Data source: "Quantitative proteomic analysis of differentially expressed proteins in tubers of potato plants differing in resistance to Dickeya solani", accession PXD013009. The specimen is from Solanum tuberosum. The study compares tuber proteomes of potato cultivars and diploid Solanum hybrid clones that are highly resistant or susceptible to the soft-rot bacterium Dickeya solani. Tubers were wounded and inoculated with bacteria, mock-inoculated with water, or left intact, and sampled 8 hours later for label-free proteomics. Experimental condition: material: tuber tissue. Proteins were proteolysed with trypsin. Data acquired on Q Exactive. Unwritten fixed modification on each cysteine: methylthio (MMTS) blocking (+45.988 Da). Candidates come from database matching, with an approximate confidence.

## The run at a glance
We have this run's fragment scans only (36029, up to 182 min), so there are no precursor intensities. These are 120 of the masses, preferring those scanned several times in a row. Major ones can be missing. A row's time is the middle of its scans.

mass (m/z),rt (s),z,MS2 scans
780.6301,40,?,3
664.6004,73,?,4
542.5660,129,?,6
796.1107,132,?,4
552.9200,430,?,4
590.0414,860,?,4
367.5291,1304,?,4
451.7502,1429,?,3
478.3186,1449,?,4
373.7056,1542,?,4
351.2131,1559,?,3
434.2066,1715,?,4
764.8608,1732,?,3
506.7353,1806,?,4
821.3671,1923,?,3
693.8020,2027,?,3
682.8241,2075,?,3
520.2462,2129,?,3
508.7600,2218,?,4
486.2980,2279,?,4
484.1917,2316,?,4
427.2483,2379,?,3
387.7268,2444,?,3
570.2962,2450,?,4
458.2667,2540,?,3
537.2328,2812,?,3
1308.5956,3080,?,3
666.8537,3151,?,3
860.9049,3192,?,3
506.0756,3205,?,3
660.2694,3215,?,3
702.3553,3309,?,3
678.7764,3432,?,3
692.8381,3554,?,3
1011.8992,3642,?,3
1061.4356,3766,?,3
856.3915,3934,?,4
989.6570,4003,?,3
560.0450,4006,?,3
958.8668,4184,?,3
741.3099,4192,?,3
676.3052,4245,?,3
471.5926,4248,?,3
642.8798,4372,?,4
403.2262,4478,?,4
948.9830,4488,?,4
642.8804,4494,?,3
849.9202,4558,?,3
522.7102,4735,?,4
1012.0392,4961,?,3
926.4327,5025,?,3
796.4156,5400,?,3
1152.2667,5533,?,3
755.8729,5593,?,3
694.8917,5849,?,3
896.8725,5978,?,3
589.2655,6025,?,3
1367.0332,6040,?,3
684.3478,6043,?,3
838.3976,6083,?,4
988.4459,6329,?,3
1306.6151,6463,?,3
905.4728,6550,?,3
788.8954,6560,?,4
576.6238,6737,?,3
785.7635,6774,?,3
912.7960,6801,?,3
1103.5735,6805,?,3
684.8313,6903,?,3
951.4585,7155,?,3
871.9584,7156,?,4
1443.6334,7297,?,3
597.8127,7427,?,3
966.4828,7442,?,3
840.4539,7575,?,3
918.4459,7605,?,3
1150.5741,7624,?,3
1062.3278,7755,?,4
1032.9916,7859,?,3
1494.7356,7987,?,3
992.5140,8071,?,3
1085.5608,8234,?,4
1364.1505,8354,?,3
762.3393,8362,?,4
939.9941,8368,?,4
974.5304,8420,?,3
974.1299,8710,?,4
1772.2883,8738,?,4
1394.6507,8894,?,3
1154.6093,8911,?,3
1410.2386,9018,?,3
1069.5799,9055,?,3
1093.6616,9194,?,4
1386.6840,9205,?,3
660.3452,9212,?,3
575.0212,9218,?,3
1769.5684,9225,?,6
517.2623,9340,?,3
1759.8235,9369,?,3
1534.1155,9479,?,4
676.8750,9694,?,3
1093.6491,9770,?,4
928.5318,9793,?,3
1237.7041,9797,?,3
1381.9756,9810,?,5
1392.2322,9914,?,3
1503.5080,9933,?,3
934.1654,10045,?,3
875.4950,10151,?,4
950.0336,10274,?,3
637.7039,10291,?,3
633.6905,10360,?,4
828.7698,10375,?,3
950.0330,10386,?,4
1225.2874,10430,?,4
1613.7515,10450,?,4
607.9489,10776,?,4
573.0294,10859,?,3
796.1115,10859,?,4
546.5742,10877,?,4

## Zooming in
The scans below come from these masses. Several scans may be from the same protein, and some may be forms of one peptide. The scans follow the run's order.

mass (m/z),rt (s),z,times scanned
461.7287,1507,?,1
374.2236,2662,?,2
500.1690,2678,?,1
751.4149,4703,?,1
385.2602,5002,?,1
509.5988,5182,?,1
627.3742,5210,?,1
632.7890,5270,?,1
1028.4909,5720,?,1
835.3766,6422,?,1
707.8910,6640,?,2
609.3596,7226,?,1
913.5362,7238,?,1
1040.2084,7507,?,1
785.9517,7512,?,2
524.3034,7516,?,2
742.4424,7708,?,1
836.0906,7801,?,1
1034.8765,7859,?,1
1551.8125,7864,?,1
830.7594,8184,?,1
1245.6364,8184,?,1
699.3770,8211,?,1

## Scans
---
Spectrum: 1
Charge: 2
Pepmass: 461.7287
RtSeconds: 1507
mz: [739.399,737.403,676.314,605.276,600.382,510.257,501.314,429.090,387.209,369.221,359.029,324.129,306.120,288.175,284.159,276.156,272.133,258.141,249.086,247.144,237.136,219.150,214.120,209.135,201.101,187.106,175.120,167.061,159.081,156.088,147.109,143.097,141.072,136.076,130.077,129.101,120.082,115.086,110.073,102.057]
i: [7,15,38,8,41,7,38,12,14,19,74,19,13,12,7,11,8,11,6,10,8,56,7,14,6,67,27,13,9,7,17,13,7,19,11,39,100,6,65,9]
Best match: FVAAEEEK
Conf.: good, 90%
Other contenders: none in contention
Annotated peaks: y2 +EK 276.156 | y5 +AEE 605.276 | y6 +A 676.314 | b2 +FV 247.144 | y1-18 129.101 | y2-18 258.141 | a2 219.150 | Imm-F 120.082

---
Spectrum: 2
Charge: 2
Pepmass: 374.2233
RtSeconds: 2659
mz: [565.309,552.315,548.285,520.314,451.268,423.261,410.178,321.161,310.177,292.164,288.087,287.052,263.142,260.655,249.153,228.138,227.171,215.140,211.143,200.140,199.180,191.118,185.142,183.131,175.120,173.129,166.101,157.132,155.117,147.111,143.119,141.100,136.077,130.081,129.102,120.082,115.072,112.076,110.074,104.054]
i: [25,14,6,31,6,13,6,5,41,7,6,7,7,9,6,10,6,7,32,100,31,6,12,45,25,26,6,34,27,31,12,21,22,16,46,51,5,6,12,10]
Best match: AVGPLYK
Conf.: tentative, 45%
Other contenders: none in contention
Annotated peaks: y1 +K 147.111 | y2 +Y 310.177 | y3 +L 423.261 | y4 +P 520.314 | y4^2+ 260.655 | b3 +AVG 228.138 | y1-18 129.102 | y2-18 292.164 | a2 143.119 | a3 200.140 | Imm-Y 136.077

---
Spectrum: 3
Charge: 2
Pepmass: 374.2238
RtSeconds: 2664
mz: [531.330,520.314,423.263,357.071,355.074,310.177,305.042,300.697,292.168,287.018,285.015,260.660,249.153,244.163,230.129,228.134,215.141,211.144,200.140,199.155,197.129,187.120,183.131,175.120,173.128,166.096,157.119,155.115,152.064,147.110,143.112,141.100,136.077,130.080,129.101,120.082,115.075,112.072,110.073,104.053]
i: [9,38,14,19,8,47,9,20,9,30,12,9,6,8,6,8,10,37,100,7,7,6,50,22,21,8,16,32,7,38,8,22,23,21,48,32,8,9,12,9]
Best match: AVGPLYK
Conf.: tentative, 50%
Other contenders: none in contention
Annotated peaks: y1 +K 147.110 | y2 +Y 310.177 | y3 +L 423.263 | y4 +P 520.314 | y4^2+ 260.660 | b3 +AVG 228.134 | y1-18 129.101 | y2-18 292.168 | a3 200.140 | Imm-Y 136.077

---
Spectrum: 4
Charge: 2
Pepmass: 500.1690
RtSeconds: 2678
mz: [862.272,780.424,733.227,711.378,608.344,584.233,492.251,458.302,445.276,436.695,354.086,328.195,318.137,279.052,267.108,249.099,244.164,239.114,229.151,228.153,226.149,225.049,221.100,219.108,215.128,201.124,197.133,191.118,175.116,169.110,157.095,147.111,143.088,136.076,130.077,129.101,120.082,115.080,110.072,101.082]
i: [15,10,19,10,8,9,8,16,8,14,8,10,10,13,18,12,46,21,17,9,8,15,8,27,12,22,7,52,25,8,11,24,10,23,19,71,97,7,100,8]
Best match: HECPCYR
Conf.: good, 95%
Other contenders: none in contention
Annotated peaks: y1 +R 175.116 | y4 +PCY 584.233 | y5 +C 733.227 | y6 +E 862.272 | b2 +HE 267.108 | b2-18 249.099 | a2 239.114 | Imm-H 110.072 | Imm-Y 136.076

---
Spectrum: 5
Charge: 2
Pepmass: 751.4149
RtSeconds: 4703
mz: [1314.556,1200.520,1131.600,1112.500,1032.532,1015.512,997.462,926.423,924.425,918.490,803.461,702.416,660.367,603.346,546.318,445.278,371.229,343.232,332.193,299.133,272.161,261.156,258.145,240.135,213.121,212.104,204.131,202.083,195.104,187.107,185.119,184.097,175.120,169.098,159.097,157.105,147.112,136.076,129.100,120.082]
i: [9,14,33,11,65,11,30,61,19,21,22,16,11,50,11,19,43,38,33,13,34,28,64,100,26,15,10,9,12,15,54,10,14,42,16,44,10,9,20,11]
Best match: VSALVNDTVGTLAGGK
Conf.: firm, 99%
Other contenders: none in contention
Annotated peaks: y1 +K 147.112 | y2 +G 204.131 | y3 +G 261.156 | y4 +A 332.193 | y5 +L 445.278 | y6 +T 546.318 | y7 +G 603.346 | y8 +V 702.416 | y9 +T 803.461 | y10 +D 918.490 | y11 +N 1032.532 | y12 +V 1131.600 | b2 +VS 187.107 | b3 +A 258.145 | b4 +L 371.229 | y11-17 1015.512 | b2-18 169.098 | b3-18 240.135 | a4 343.232 | int. SAL 272.161

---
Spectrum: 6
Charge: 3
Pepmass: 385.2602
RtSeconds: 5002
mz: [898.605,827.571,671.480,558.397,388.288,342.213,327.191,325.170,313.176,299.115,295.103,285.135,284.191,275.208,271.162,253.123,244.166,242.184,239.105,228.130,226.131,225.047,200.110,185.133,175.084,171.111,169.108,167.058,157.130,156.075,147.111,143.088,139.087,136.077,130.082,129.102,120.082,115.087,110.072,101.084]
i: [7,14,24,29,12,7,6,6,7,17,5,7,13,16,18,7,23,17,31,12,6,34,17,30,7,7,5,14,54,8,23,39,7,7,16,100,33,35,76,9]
Best match: LAAAGVLGILKK
Conf.: firm, 99%
Other contenders: none in contention
Annotated peaks: y1 +K 147.111 | y2 +K 275.208 | y3 +L 388.288 | y5 +GI 558.397 | y6 +L 671.480 | y8 +GV 827.571 | y9 +A 898.605 | y1-18 129.102 | a2 157.130

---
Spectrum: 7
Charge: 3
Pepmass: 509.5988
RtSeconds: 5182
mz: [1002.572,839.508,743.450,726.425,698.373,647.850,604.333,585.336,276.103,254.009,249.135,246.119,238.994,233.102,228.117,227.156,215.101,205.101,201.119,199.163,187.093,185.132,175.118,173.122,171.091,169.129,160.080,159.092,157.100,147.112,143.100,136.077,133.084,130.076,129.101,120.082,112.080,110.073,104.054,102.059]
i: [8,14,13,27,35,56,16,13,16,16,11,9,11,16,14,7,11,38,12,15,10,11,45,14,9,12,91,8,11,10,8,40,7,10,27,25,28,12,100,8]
Best match: MTSGMYLGEILRR
Conf.: good, 90%
Other contenders: none in contention
Annotated peaks: y1 +R 175.118 | y6 743.450 | y10^2+ 604.333 | y11^2+ +S 647.850 | y12^2+ +T 698.373 | y6-17 726.425 | y7-17 839.508 | y8-17 1002.572 | a2 205.101 | int. SGM 276.103 | Imm-M 104.054 | Imm-Y 136.077

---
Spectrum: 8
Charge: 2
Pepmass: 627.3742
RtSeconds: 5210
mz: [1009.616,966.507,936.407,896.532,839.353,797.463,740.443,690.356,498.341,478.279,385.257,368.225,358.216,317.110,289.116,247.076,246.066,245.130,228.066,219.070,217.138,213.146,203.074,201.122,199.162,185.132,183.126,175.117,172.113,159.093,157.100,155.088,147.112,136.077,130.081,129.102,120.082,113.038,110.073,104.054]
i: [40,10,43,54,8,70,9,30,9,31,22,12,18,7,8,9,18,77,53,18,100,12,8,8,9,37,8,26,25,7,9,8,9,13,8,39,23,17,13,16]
Best match: MIIVGNQLPLR
Conf.: firm, 99%
Other contenders: none in contention
Annotated peaks: y1 +R 175.117 | y3 +PL 385.257 | y4 +L 498.341 | y6 +NQ 740.443 | y7 +G 797.463 | y8 +V 896.532 | y9 +I 1009.616 | b2 +MI 245.130 | b3 +I 358.216 | a2 217.138 | Imm-M 104.054

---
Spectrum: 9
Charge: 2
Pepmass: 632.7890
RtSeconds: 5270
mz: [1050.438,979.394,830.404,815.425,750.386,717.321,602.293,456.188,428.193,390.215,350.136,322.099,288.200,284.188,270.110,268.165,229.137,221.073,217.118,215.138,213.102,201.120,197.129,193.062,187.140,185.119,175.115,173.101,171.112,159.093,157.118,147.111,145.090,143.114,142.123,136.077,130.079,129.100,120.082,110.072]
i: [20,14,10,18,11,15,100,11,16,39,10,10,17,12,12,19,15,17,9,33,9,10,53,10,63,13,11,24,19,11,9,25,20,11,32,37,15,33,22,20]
Best match: ITACLDPDGWK
Conf.: firm, 99%
Other contenders: none in contention
Annotated peaks: y1 +K 147.111 | y3 +GW 390.215 | y5 +PD 602.293 | y6 +D 717.321 | y7 +L 830.404 | y8 +C 979.394 | y9 +A 1050.438 | b2 +IT 215.138 | b2-18 197.129 | b3-18 268.165 | int. PDG 270.110 | int. PDGW 456.188 | Imm-W 159.093

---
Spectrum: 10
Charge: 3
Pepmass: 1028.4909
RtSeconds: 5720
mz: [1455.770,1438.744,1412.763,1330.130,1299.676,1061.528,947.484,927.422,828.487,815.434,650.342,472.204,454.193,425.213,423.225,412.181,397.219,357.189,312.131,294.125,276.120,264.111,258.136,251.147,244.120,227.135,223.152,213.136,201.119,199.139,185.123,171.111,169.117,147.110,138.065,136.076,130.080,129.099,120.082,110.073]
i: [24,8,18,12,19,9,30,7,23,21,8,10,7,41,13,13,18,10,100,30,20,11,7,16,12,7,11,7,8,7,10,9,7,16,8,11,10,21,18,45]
Best match: SSHLPLTEYDHALDNESLNPGEQIFEK
Conf.: tentative, 60%
Other contenders: none in contention
Annotated peaks: y1 +K 147.110 | y3 +FE 423.225 | y8 947.484 | y9 +N 1061.528 | y23^2+ 1330.130 | b3 +SSH 312.131 | b4 +L 425.213 | a4 397.219 | int. PGEQ 412.181 | int. LDNE 472.204 | Imm-H 110.073 | Imm-F 120.082 | Imm-Y 136.076

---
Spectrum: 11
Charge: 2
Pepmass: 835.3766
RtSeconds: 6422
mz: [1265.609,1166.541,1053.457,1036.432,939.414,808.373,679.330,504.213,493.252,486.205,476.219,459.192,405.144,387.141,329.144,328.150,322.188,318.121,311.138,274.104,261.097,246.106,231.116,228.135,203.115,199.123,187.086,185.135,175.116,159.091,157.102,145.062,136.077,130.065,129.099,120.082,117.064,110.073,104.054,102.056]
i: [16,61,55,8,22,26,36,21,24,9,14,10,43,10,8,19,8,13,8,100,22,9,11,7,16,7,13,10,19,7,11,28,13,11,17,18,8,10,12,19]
Best match: SGEMVINMEWGNFR
Conf.: firm, 99%
Other contenders: none in contention
Annotated peaks: y2 +FR 322.188 | y4 +GN 493.252 | y5 +W 679.330 | y6 +E 808.373 | y7 +M 939.414 | y8 +N 1053.457 | y9 +I 1166.541 | y10 +V 1265.609 | b2 +SG 145.062 | b3 +E 274.104 | b4 +M 405.144 | b5 +V 504.213 | y8-17 1036.432 | b5-18 486.205 | a2 117.064 | a3 246.106 | a5 476.219 | int. IN 228.135 | int. MV 231.116 | Imm-E 102.056 | Imm-M 104.054 | Imm-F 120.082 | Imm-W 159.091

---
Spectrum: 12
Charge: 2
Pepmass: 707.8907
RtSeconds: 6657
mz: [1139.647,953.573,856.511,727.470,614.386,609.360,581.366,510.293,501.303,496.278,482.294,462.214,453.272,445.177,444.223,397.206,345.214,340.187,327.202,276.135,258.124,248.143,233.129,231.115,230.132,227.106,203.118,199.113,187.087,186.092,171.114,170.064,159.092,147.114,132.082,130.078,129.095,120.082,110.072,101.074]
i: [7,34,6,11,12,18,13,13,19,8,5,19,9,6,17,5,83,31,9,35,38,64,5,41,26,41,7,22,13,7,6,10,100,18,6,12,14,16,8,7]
Best match: QFWPELIGVPTK
Conf.: firm, 99%
Other contenders: none in contention
Annotated peaks: y1 +K 147.114 | y3 +PT 345.214 | y5 +GV 501.303 | y6 +I 614.386 | y7 +L 727.470 | y8 +E 856.511 | y9 +P 953.573 | y10 +W 1139.647 | b2 +QF 276.135 | b3 +W 462.214 | y3-18 327.202 | b2-18 258.124 | a2 248.143 | int. IG 171.114 | int. PEL 340.187 | int. PELI 453.272 | int. PELIG 510.293 | int. PELIGV 609.360 | Imm-F 120.082 | Imm-W 159.092

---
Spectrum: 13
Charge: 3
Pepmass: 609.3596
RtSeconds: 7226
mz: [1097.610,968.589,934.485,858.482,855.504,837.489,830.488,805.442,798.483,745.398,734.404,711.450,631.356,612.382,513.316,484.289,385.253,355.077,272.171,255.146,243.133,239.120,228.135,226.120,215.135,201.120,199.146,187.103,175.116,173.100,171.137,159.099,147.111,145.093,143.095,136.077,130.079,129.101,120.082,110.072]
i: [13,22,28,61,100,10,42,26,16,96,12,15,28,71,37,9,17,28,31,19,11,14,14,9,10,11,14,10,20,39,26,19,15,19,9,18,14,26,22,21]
Best match: VRLFDNILGSVVQIPR
Conf.: firm, 99%
Other contenders: none in contention
Annotated peaks: y1 +R 175.116 | y2 +P 272.171 | y3 +I 385.253 | y4 +Q 513.316 | y5 +V 612.382 | y6 +V 711.450 | y7 +S 798.483 | y8 +G 855.504 | y9 +L 968.589 | b5 631.356 | b6 +N 745.398 | b7 +I 858.482 | y2-17 255.146 | y8-18 837.489 | b10-18 1097.610 | a7 830.488 | int. NI 228.135 | Imm-F 120.082

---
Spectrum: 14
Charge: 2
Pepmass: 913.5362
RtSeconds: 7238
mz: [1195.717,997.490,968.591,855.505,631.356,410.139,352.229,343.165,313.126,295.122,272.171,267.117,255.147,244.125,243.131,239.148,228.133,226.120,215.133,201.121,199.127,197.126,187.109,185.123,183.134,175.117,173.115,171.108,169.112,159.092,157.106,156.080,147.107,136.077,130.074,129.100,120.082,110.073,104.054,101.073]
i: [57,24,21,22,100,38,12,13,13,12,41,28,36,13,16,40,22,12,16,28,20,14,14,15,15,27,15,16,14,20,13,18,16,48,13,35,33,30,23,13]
Same neutral mass as scan 13, at another charge and at about the same time. Recurring here: scan 13's b5, y1, y2, y8 and y9.
Best match: VRLFDNILGSVVQIPR
Conf.: good, 90%
Other contenders: none in contention
Annotated peaks: y1 +R 175.117 | y2 +P 272.171 | y8 855.505 | y9 +L 968.591 | y11 +NI 1195.717 | b5 631.356 | y2-17 255.147 | b2-17 239.148 | b3-17 352.229 | Imm-F 120.082

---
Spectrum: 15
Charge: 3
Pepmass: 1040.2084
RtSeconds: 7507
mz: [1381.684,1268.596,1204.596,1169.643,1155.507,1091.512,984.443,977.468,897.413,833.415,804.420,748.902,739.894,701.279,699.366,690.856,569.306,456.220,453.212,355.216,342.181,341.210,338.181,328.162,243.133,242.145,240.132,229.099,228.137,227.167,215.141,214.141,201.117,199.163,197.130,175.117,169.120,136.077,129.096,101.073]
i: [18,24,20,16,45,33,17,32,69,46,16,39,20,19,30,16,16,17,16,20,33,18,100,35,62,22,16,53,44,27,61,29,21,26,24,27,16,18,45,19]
Best match: EIIEKENSLINNVQILLNGSPVTM(ox)DYR
Conf.: firm, 99%
Other contenders: none in contention
Annotated peaks: y1 +R 175.117 | y2 +Y 338.181 | y3 +D 453.212 | y5 +TM(ox) 701.279 | y7 +PV 897.413 | y8 +S 984.443 | y10 +NG 1155.507 | y11 +L 1268.596 | y12 +L 1381.684 | b2 +EI 243.133 | b10 1169.643 | b12^2+ +NN 699.366 | b13^2+ +V 748.902 | y7-64 833.415 | y9-64 977.468 | y10-64 1091.512 | y11-64 1204.596 | b12-17^2+ 690.856 | b13-18^2+ 739.894 | b14-17^2+ 804.420 | a2 215.141 | int. PV 197.130 | int. NNV 328.162 | int. NNVQ 456.220 | Imm-Y 136.077

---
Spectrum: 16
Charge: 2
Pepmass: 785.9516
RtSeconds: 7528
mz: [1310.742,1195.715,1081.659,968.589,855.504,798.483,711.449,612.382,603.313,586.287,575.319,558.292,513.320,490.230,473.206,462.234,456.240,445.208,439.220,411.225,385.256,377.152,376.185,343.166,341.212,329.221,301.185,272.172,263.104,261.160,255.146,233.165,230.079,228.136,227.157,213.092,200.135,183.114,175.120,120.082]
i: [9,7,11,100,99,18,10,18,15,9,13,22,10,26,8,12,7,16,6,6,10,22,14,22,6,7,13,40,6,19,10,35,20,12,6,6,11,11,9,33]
Against scan 13, this peptide measures about 255.17 Da lighter. The peaks in common include scan 13's y1, y2, y3, y5, y6, y7, y8 and y9. Moved by the same mass: that scan's b5 to 376.185 (b3 here), b6 to 490.230 (b4 here), b7 to 603.313 (b5 here).
Best match: LFDNILGSVVQIPR
Conf.: firm, 99%
Other contenders: none in contention
Annotated peaks: y1 +R 175.120 | y2 +P 272.172 | y3 +I 385.256 | y5 +VQ 612.382 | y6 +V 711.449 | y7 +S 798.483 | y8 +G 855.504 | y9 +L 968.589 | y11 +NI 1195.715 | y12 +D 1310.742 | b2 +LF 261.160 | b3 +D 376.185 | b4 +N 490.230 | b5 +I 603.313 | y2-17 255.146 | b4-17 473.206 | b5-17 586.287 | a2 233.165 | a4 462.234 | a5 575.319 | int. NI 228.136 | int. DN 230.079 | int. FD 263.104 | Imm-F 120.082

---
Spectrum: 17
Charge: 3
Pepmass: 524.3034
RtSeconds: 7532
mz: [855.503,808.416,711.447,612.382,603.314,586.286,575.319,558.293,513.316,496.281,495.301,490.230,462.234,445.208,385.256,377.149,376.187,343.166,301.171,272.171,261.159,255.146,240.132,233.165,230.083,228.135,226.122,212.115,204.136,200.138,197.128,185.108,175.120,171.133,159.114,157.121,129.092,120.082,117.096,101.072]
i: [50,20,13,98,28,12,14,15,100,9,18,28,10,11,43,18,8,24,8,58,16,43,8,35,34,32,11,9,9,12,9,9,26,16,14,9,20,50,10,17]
The same neutral mass as scan 16, in a different charge state and at about the same time. Shared peaks include that scan's b4, b5, y1, y2, y3, y5, y6 and y8.
Best match: LFDNILGSVVQIPR
Conf.: firm, 99%
Other contenders: none in contention
Annotated peaks: y1 +R 175.120 | y2 +P 272.171 | y3 +I 385.256 | y4 +Q 513.316 | y5 +V 612.382 | y6 +V 711.447 | y8 +GS 855.503 | b2 +LF 261.159 | b3 +D 376.187 | b4 +N 490.230 | b5 +I 603.314 | y2-17 255.146 | y4-18 495.301 | b5-17 586.286 | a2 233.165 | a4 462.234 | a5 575.319 | int. NI-28 200.138 | int. NI 228.135 | int. FDN 377.149 | Imm-Q 101.072 | Imm-F 120.082

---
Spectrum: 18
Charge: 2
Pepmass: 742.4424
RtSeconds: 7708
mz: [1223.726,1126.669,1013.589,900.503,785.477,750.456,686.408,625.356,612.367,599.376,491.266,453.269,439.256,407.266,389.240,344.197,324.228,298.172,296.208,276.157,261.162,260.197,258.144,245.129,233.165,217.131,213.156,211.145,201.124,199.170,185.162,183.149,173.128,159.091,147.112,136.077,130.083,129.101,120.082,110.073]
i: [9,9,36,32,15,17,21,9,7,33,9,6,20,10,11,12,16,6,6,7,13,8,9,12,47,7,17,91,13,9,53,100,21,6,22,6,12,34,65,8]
Best match: FIPLIDVSPLLEK
Conf.: firm, 99%
Other contenders: none in contention
Annotated peaks: y1 +K 147.112 | y2 +E 276.157 | y3 +L 389.240 | y5 +PL 599.376 | y6 +S 686.408 | y7 +V 785.477 | y8 +D 900.503 | y9 +I 1013.589 | y10 +L 1126.669 | y11 +P 1223.726 | y11^2+ 612.367 | b2 +FI 261.162 | y1-18 129.101 | y2-18 258.144 | a2 233.165 | int. IPL 324.228 | int. PLID 439.256 | int. PLLE 453.269 | int. PLIDVS 625.356 | Imm-F 120.082

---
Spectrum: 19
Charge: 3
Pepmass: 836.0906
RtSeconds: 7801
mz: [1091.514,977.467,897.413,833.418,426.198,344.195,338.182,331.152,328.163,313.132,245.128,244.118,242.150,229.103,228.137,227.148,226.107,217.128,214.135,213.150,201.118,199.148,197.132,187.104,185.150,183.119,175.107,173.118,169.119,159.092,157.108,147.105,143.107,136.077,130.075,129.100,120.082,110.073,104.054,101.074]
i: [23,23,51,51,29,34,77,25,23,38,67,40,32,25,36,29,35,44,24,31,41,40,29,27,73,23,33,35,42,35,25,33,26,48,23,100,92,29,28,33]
Best match: ENSLINNVQILLNGSPVTM(ox)DYR
Conf.: tentative, 60%
Other contenders: none in contention
Annotated peaks: y2 +YR 338.182 | y7 897.413 | y1-18 157.108 | y7-64 833.418 | y9-64 977.467 | y10-64 1091.514 | b4-18 426.198 | Imm-M 104.054 | Imm-Y 136.077

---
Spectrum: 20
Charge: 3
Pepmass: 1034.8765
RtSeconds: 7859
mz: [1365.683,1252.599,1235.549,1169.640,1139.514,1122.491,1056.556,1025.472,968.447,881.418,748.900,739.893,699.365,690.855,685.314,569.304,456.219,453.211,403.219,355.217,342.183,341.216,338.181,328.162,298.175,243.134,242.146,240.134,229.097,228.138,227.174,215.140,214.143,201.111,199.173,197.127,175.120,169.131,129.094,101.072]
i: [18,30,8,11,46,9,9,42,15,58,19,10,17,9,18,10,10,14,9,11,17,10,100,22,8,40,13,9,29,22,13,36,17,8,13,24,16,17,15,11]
Compared with scan 15, the neutral mass is about 16.00 Da lighter. Shared peaks include scan 15's b2, b10, b12^2+, b13^2+, y1, y2 and y3. Shifted by that mass: scan 15's y7 to 881.418, y8 to 968.447, y10 to 1139.514, y11 to 1252.599, y12 to 1365.683.
Best match: EIIEKENSLINNVQILLNGSPVTMDYR
Conf.: firm, 99%
Other contenders: none in contention
Annotated peaks: y1 +R 175.120 | y2 +Y 338.181 | y3 +D 453.211 | y7 881.418 | y8 +S 968.447 | y9 +G 1025.472 | y10 +N 1139.514 | y11 +L 1252.599 | y12 +L 1365.683 | y13^2+ +I 739.893 | b2 +EI 243.134 | b9 1056.556 | b10 +I 1169.640 | b12^2+ +NN 699.365 | b13^2+ +V 748.900 | y10-17 1122.491 | b5-18^2+ 298.175 | b12-17^2+ 690.855 | a2 215.140 | int. PV 197.127 | int. II 227.174 | int. NNV 328.162 | int. LIN 341.216 | int. NNVQ 456.219 | Imm-Q 101.072

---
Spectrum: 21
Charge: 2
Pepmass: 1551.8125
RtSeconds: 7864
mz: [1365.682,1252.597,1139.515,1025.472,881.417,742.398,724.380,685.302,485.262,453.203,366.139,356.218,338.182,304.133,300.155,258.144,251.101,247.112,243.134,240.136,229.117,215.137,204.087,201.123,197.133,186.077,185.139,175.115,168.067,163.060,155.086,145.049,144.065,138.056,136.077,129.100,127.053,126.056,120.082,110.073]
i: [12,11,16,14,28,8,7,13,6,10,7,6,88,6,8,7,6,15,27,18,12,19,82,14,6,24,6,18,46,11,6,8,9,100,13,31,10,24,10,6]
The same neutral mass as scan 20, in a different charge state and at about the same time. Recurring here: scan 20's b2, y2, y7, y9, y10, y11 and y12.
Best match: EIIEKENSLINNVQILLNGSPVTMDYR
Conf.: good, 90%
Other contenders: none in contention
Annotated peaks: y2 +YR 338.182 | y5 +TMD 685.302 | y7 +PV 881.417 | y9 +GS 1025.472 | y10 +N 1139.515 | y11 +L 1252.597 | y12 +L 1365.682 | b2 +EI 243.134 | b3 +I 356.218 | b4 +E 485.262 | b6 +KE 742.398 | b6-18 724.380 | a2 215.137 | Imm-Y 136.077

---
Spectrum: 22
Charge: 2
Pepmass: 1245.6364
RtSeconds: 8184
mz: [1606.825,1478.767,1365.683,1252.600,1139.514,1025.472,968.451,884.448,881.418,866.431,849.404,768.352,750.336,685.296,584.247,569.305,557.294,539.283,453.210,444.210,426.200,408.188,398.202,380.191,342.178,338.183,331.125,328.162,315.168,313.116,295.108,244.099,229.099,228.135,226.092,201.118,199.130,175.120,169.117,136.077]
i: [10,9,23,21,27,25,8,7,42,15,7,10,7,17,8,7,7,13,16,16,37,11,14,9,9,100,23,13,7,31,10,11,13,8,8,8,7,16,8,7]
Against scan 20, the neutral mass is about 612.35 Da lighter. The peaks in common include scan 20's y2, y3, y7, y8, y9, y10, y11 and y12. Moved by the same mass: scan 20's b9 to 444.210 (b4 here), b10 to 557.294 (b5 here).
Best match: ENSLINNVQILLNGSPVTMDYR
Conf.: firm, 99%
Other contenders: none in contention
Annotated peaks: y1 +R 175.120 | y2 +Y 338.183 | y3 +D 453.210 | y4 +M 584.247 | y5 +T 685.296 | y7 +PV 881.418 | y8 +S 968.451 | y9 +G 1025.472 | y10 +N 1139.514 | y11 +L 1252.600 | y12 +L 1365.683 | y13 +I 1478.767 | y14 +Q 1606.825 | b3 +ENS 331.125 | b4 +L 444.210 | b5 +I 557.294 | b8 +NNV 884.448 | b3-18 313.116 | b4-18 426.200 | b5-18 539.283 | b7-17 768.352 | b8-18 866.431 | int. IN 228.135 | int. NSL 315.168 | int. NNV 328.162 | int. INN 342.178 | Imm-Y 136.077

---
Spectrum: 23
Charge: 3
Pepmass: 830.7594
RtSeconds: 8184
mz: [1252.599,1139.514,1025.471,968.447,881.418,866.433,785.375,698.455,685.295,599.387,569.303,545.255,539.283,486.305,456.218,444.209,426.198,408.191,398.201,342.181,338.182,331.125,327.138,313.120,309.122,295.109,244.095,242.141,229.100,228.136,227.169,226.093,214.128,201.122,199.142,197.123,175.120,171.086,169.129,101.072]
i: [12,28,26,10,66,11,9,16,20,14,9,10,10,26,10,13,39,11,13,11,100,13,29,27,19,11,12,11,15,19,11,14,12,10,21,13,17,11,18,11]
Same neutral mass as scan 22, in a different charge state and at about the same time. Shared peaks include scan 22's y1, y2, y5, y7, y8, y9, y10 and y11.
Best match: ENSLINNVQILLNGSPVTMDYR
Conf.: firm, 99%
Other contenders: none in contention
Annotated peaks: y1 +R 175.120 | y2 +Y 338.182 | y5 +TMD 685.295 | y7 +PV 881.418 | y8 +S 968.447 | y9 +G 1025.471 | y10 +N 1139.514 | y11 +L 1252.599 | b2 +EN 244.095 | b3 +S 331.125 | b4 +L 444.209 | b7 +INN 785.375 | b4-18 426.198 | b5-18 539.283 | b8-18 866.433 | int. SL 201.122 | int. IN 228.136 | int. NNVQ 456.218 | Imm-Q 101.072

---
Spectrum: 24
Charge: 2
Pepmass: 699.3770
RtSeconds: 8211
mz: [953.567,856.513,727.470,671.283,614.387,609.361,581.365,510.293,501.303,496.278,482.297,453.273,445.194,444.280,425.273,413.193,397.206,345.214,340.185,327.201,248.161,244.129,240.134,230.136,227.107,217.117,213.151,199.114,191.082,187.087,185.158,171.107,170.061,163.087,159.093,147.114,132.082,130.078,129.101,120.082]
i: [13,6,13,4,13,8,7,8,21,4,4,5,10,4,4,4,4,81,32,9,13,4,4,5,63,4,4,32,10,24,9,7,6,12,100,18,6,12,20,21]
Against scan 12, this peptide measures about 17.03 Da lighter. Shared peaks include scan 12's y1, y3, y5, y6, y7, y8 and y9.
Best match: (pyro)-QFWPELIGVPTK
Conf.: firm, 99%
Other contenders: none in contention
Annotated peaks: y1 +K 147.114 | y2 +T 248.161 | y3 +P 345.214 | y4 +V 444.280 | y5 +G 501.303 | y6 +I 614.387 | y7 +L 727.470 | y8 +E 856.513 | y9 +P 953.567 | b5 671.283 | y1-18 129.101 | y3-18 327.201 | int. PEL 340.185 | int. PELI 453.273 | int. PELIG 510.293 | int. PELIGV 609.361 | Imm-F 120.082 | Imm-W 159.093

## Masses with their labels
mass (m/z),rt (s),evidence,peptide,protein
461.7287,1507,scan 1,FVAAEEEK,Phosphotransferase (A0ABQ7VJI5)
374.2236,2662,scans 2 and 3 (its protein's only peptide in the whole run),AVGPLYK (uncertain),"Flavin-containing monooxygenase (A0ABQ7UTM6), if the peptide is right (rests on one peptide)"
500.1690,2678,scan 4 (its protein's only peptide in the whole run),HECPCYR,SN1 (rests on one peptide)
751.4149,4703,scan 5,VSALVNDTVGTLAGGK,Phosphotransferase (A0ABQ7VJI5)
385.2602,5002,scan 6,LAAAGVLGILKK,Phosphotransferase (A0ABQ7VJI5)
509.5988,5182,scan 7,MTSGMYLGEILRR,Phosphotransferase (A0ABQ7VJI5)
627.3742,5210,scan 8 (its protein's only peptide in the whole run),MIIVGNQLPLR,Trehalose-6-phosphate synthase (A0ABQ7U5E9) (rests on one peptide)
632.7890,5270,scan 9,ITACLDPDGWK,lactoylglutathione lyase (M0ZHD0)
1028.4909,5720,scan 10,SSHLPLTEYDHALDNESLNPGEQIFEK (uncertain),"Phosphotransferase (A0ABQ7VJI5), if the peptide is right"
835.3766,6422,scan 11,SGEMVINMEWGNFR,Phosphotransferase (A0ABQ7VJI5) (or a close relative)
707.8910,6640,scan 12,QFWPELIGVPTK,pin1
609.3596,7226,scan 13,VRLFDNILGSVVQIPR,pin1
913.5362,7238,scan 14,VRLFDNILGSVVQIPR,pin1
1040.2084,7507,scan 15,EIIEKENSLINNVQILLNGSPVTM(ox)DYR,pin1
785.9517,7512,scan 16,LFDNILGSVVQIPR,pin1
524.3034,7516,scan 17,LFDNILGSVVQIPR,pin1
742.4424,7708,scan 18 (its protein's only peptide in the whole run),FIPLIDVSPLLEK,Flavonol synthase (M1CC55) (rests on one peptide)
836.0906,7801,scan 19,ENSLINNVQILLNGSPVTM(ox)DYR (uncertain),"pin1, if the peptide is right"
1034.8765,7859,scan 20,EIIEKENSLINNVQILLNGSPVTMDYR,pin1
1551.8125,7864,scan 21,EIIEKENSLINNVQILLNGSPVTMDYR,pin1
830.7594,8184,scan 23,ENSLINNVQILLNGSPVTMDYR,pin1
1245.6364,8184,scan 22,ENSLINNVQILLNGSPVTMDYR,pin1
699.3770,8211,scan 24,(pyro)-QFWPELIGVPTK,pin1

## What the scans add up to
- Scans 1, 5, 6, 7 and 11: 5 peptides of Phosphotransferase (KY290_019253, A0ABQ7VJI5). These scans cover residues 154-161, 224-239, 276-289, 317-329 and 409-420 of its 497 residues. 1 of the peptides could also come from a close relative. Scan 10 may belong here too.
- Scans 12, 13, 14, 15, 16, 17, 20, 21, 22, 23 and 24: 5 peptides of Proteinase inhibitor I (pin1, Q43648). These scans cover residues 45-56, 60-86 and 90-105 of its 107 residues. Scan 19 may belong here too.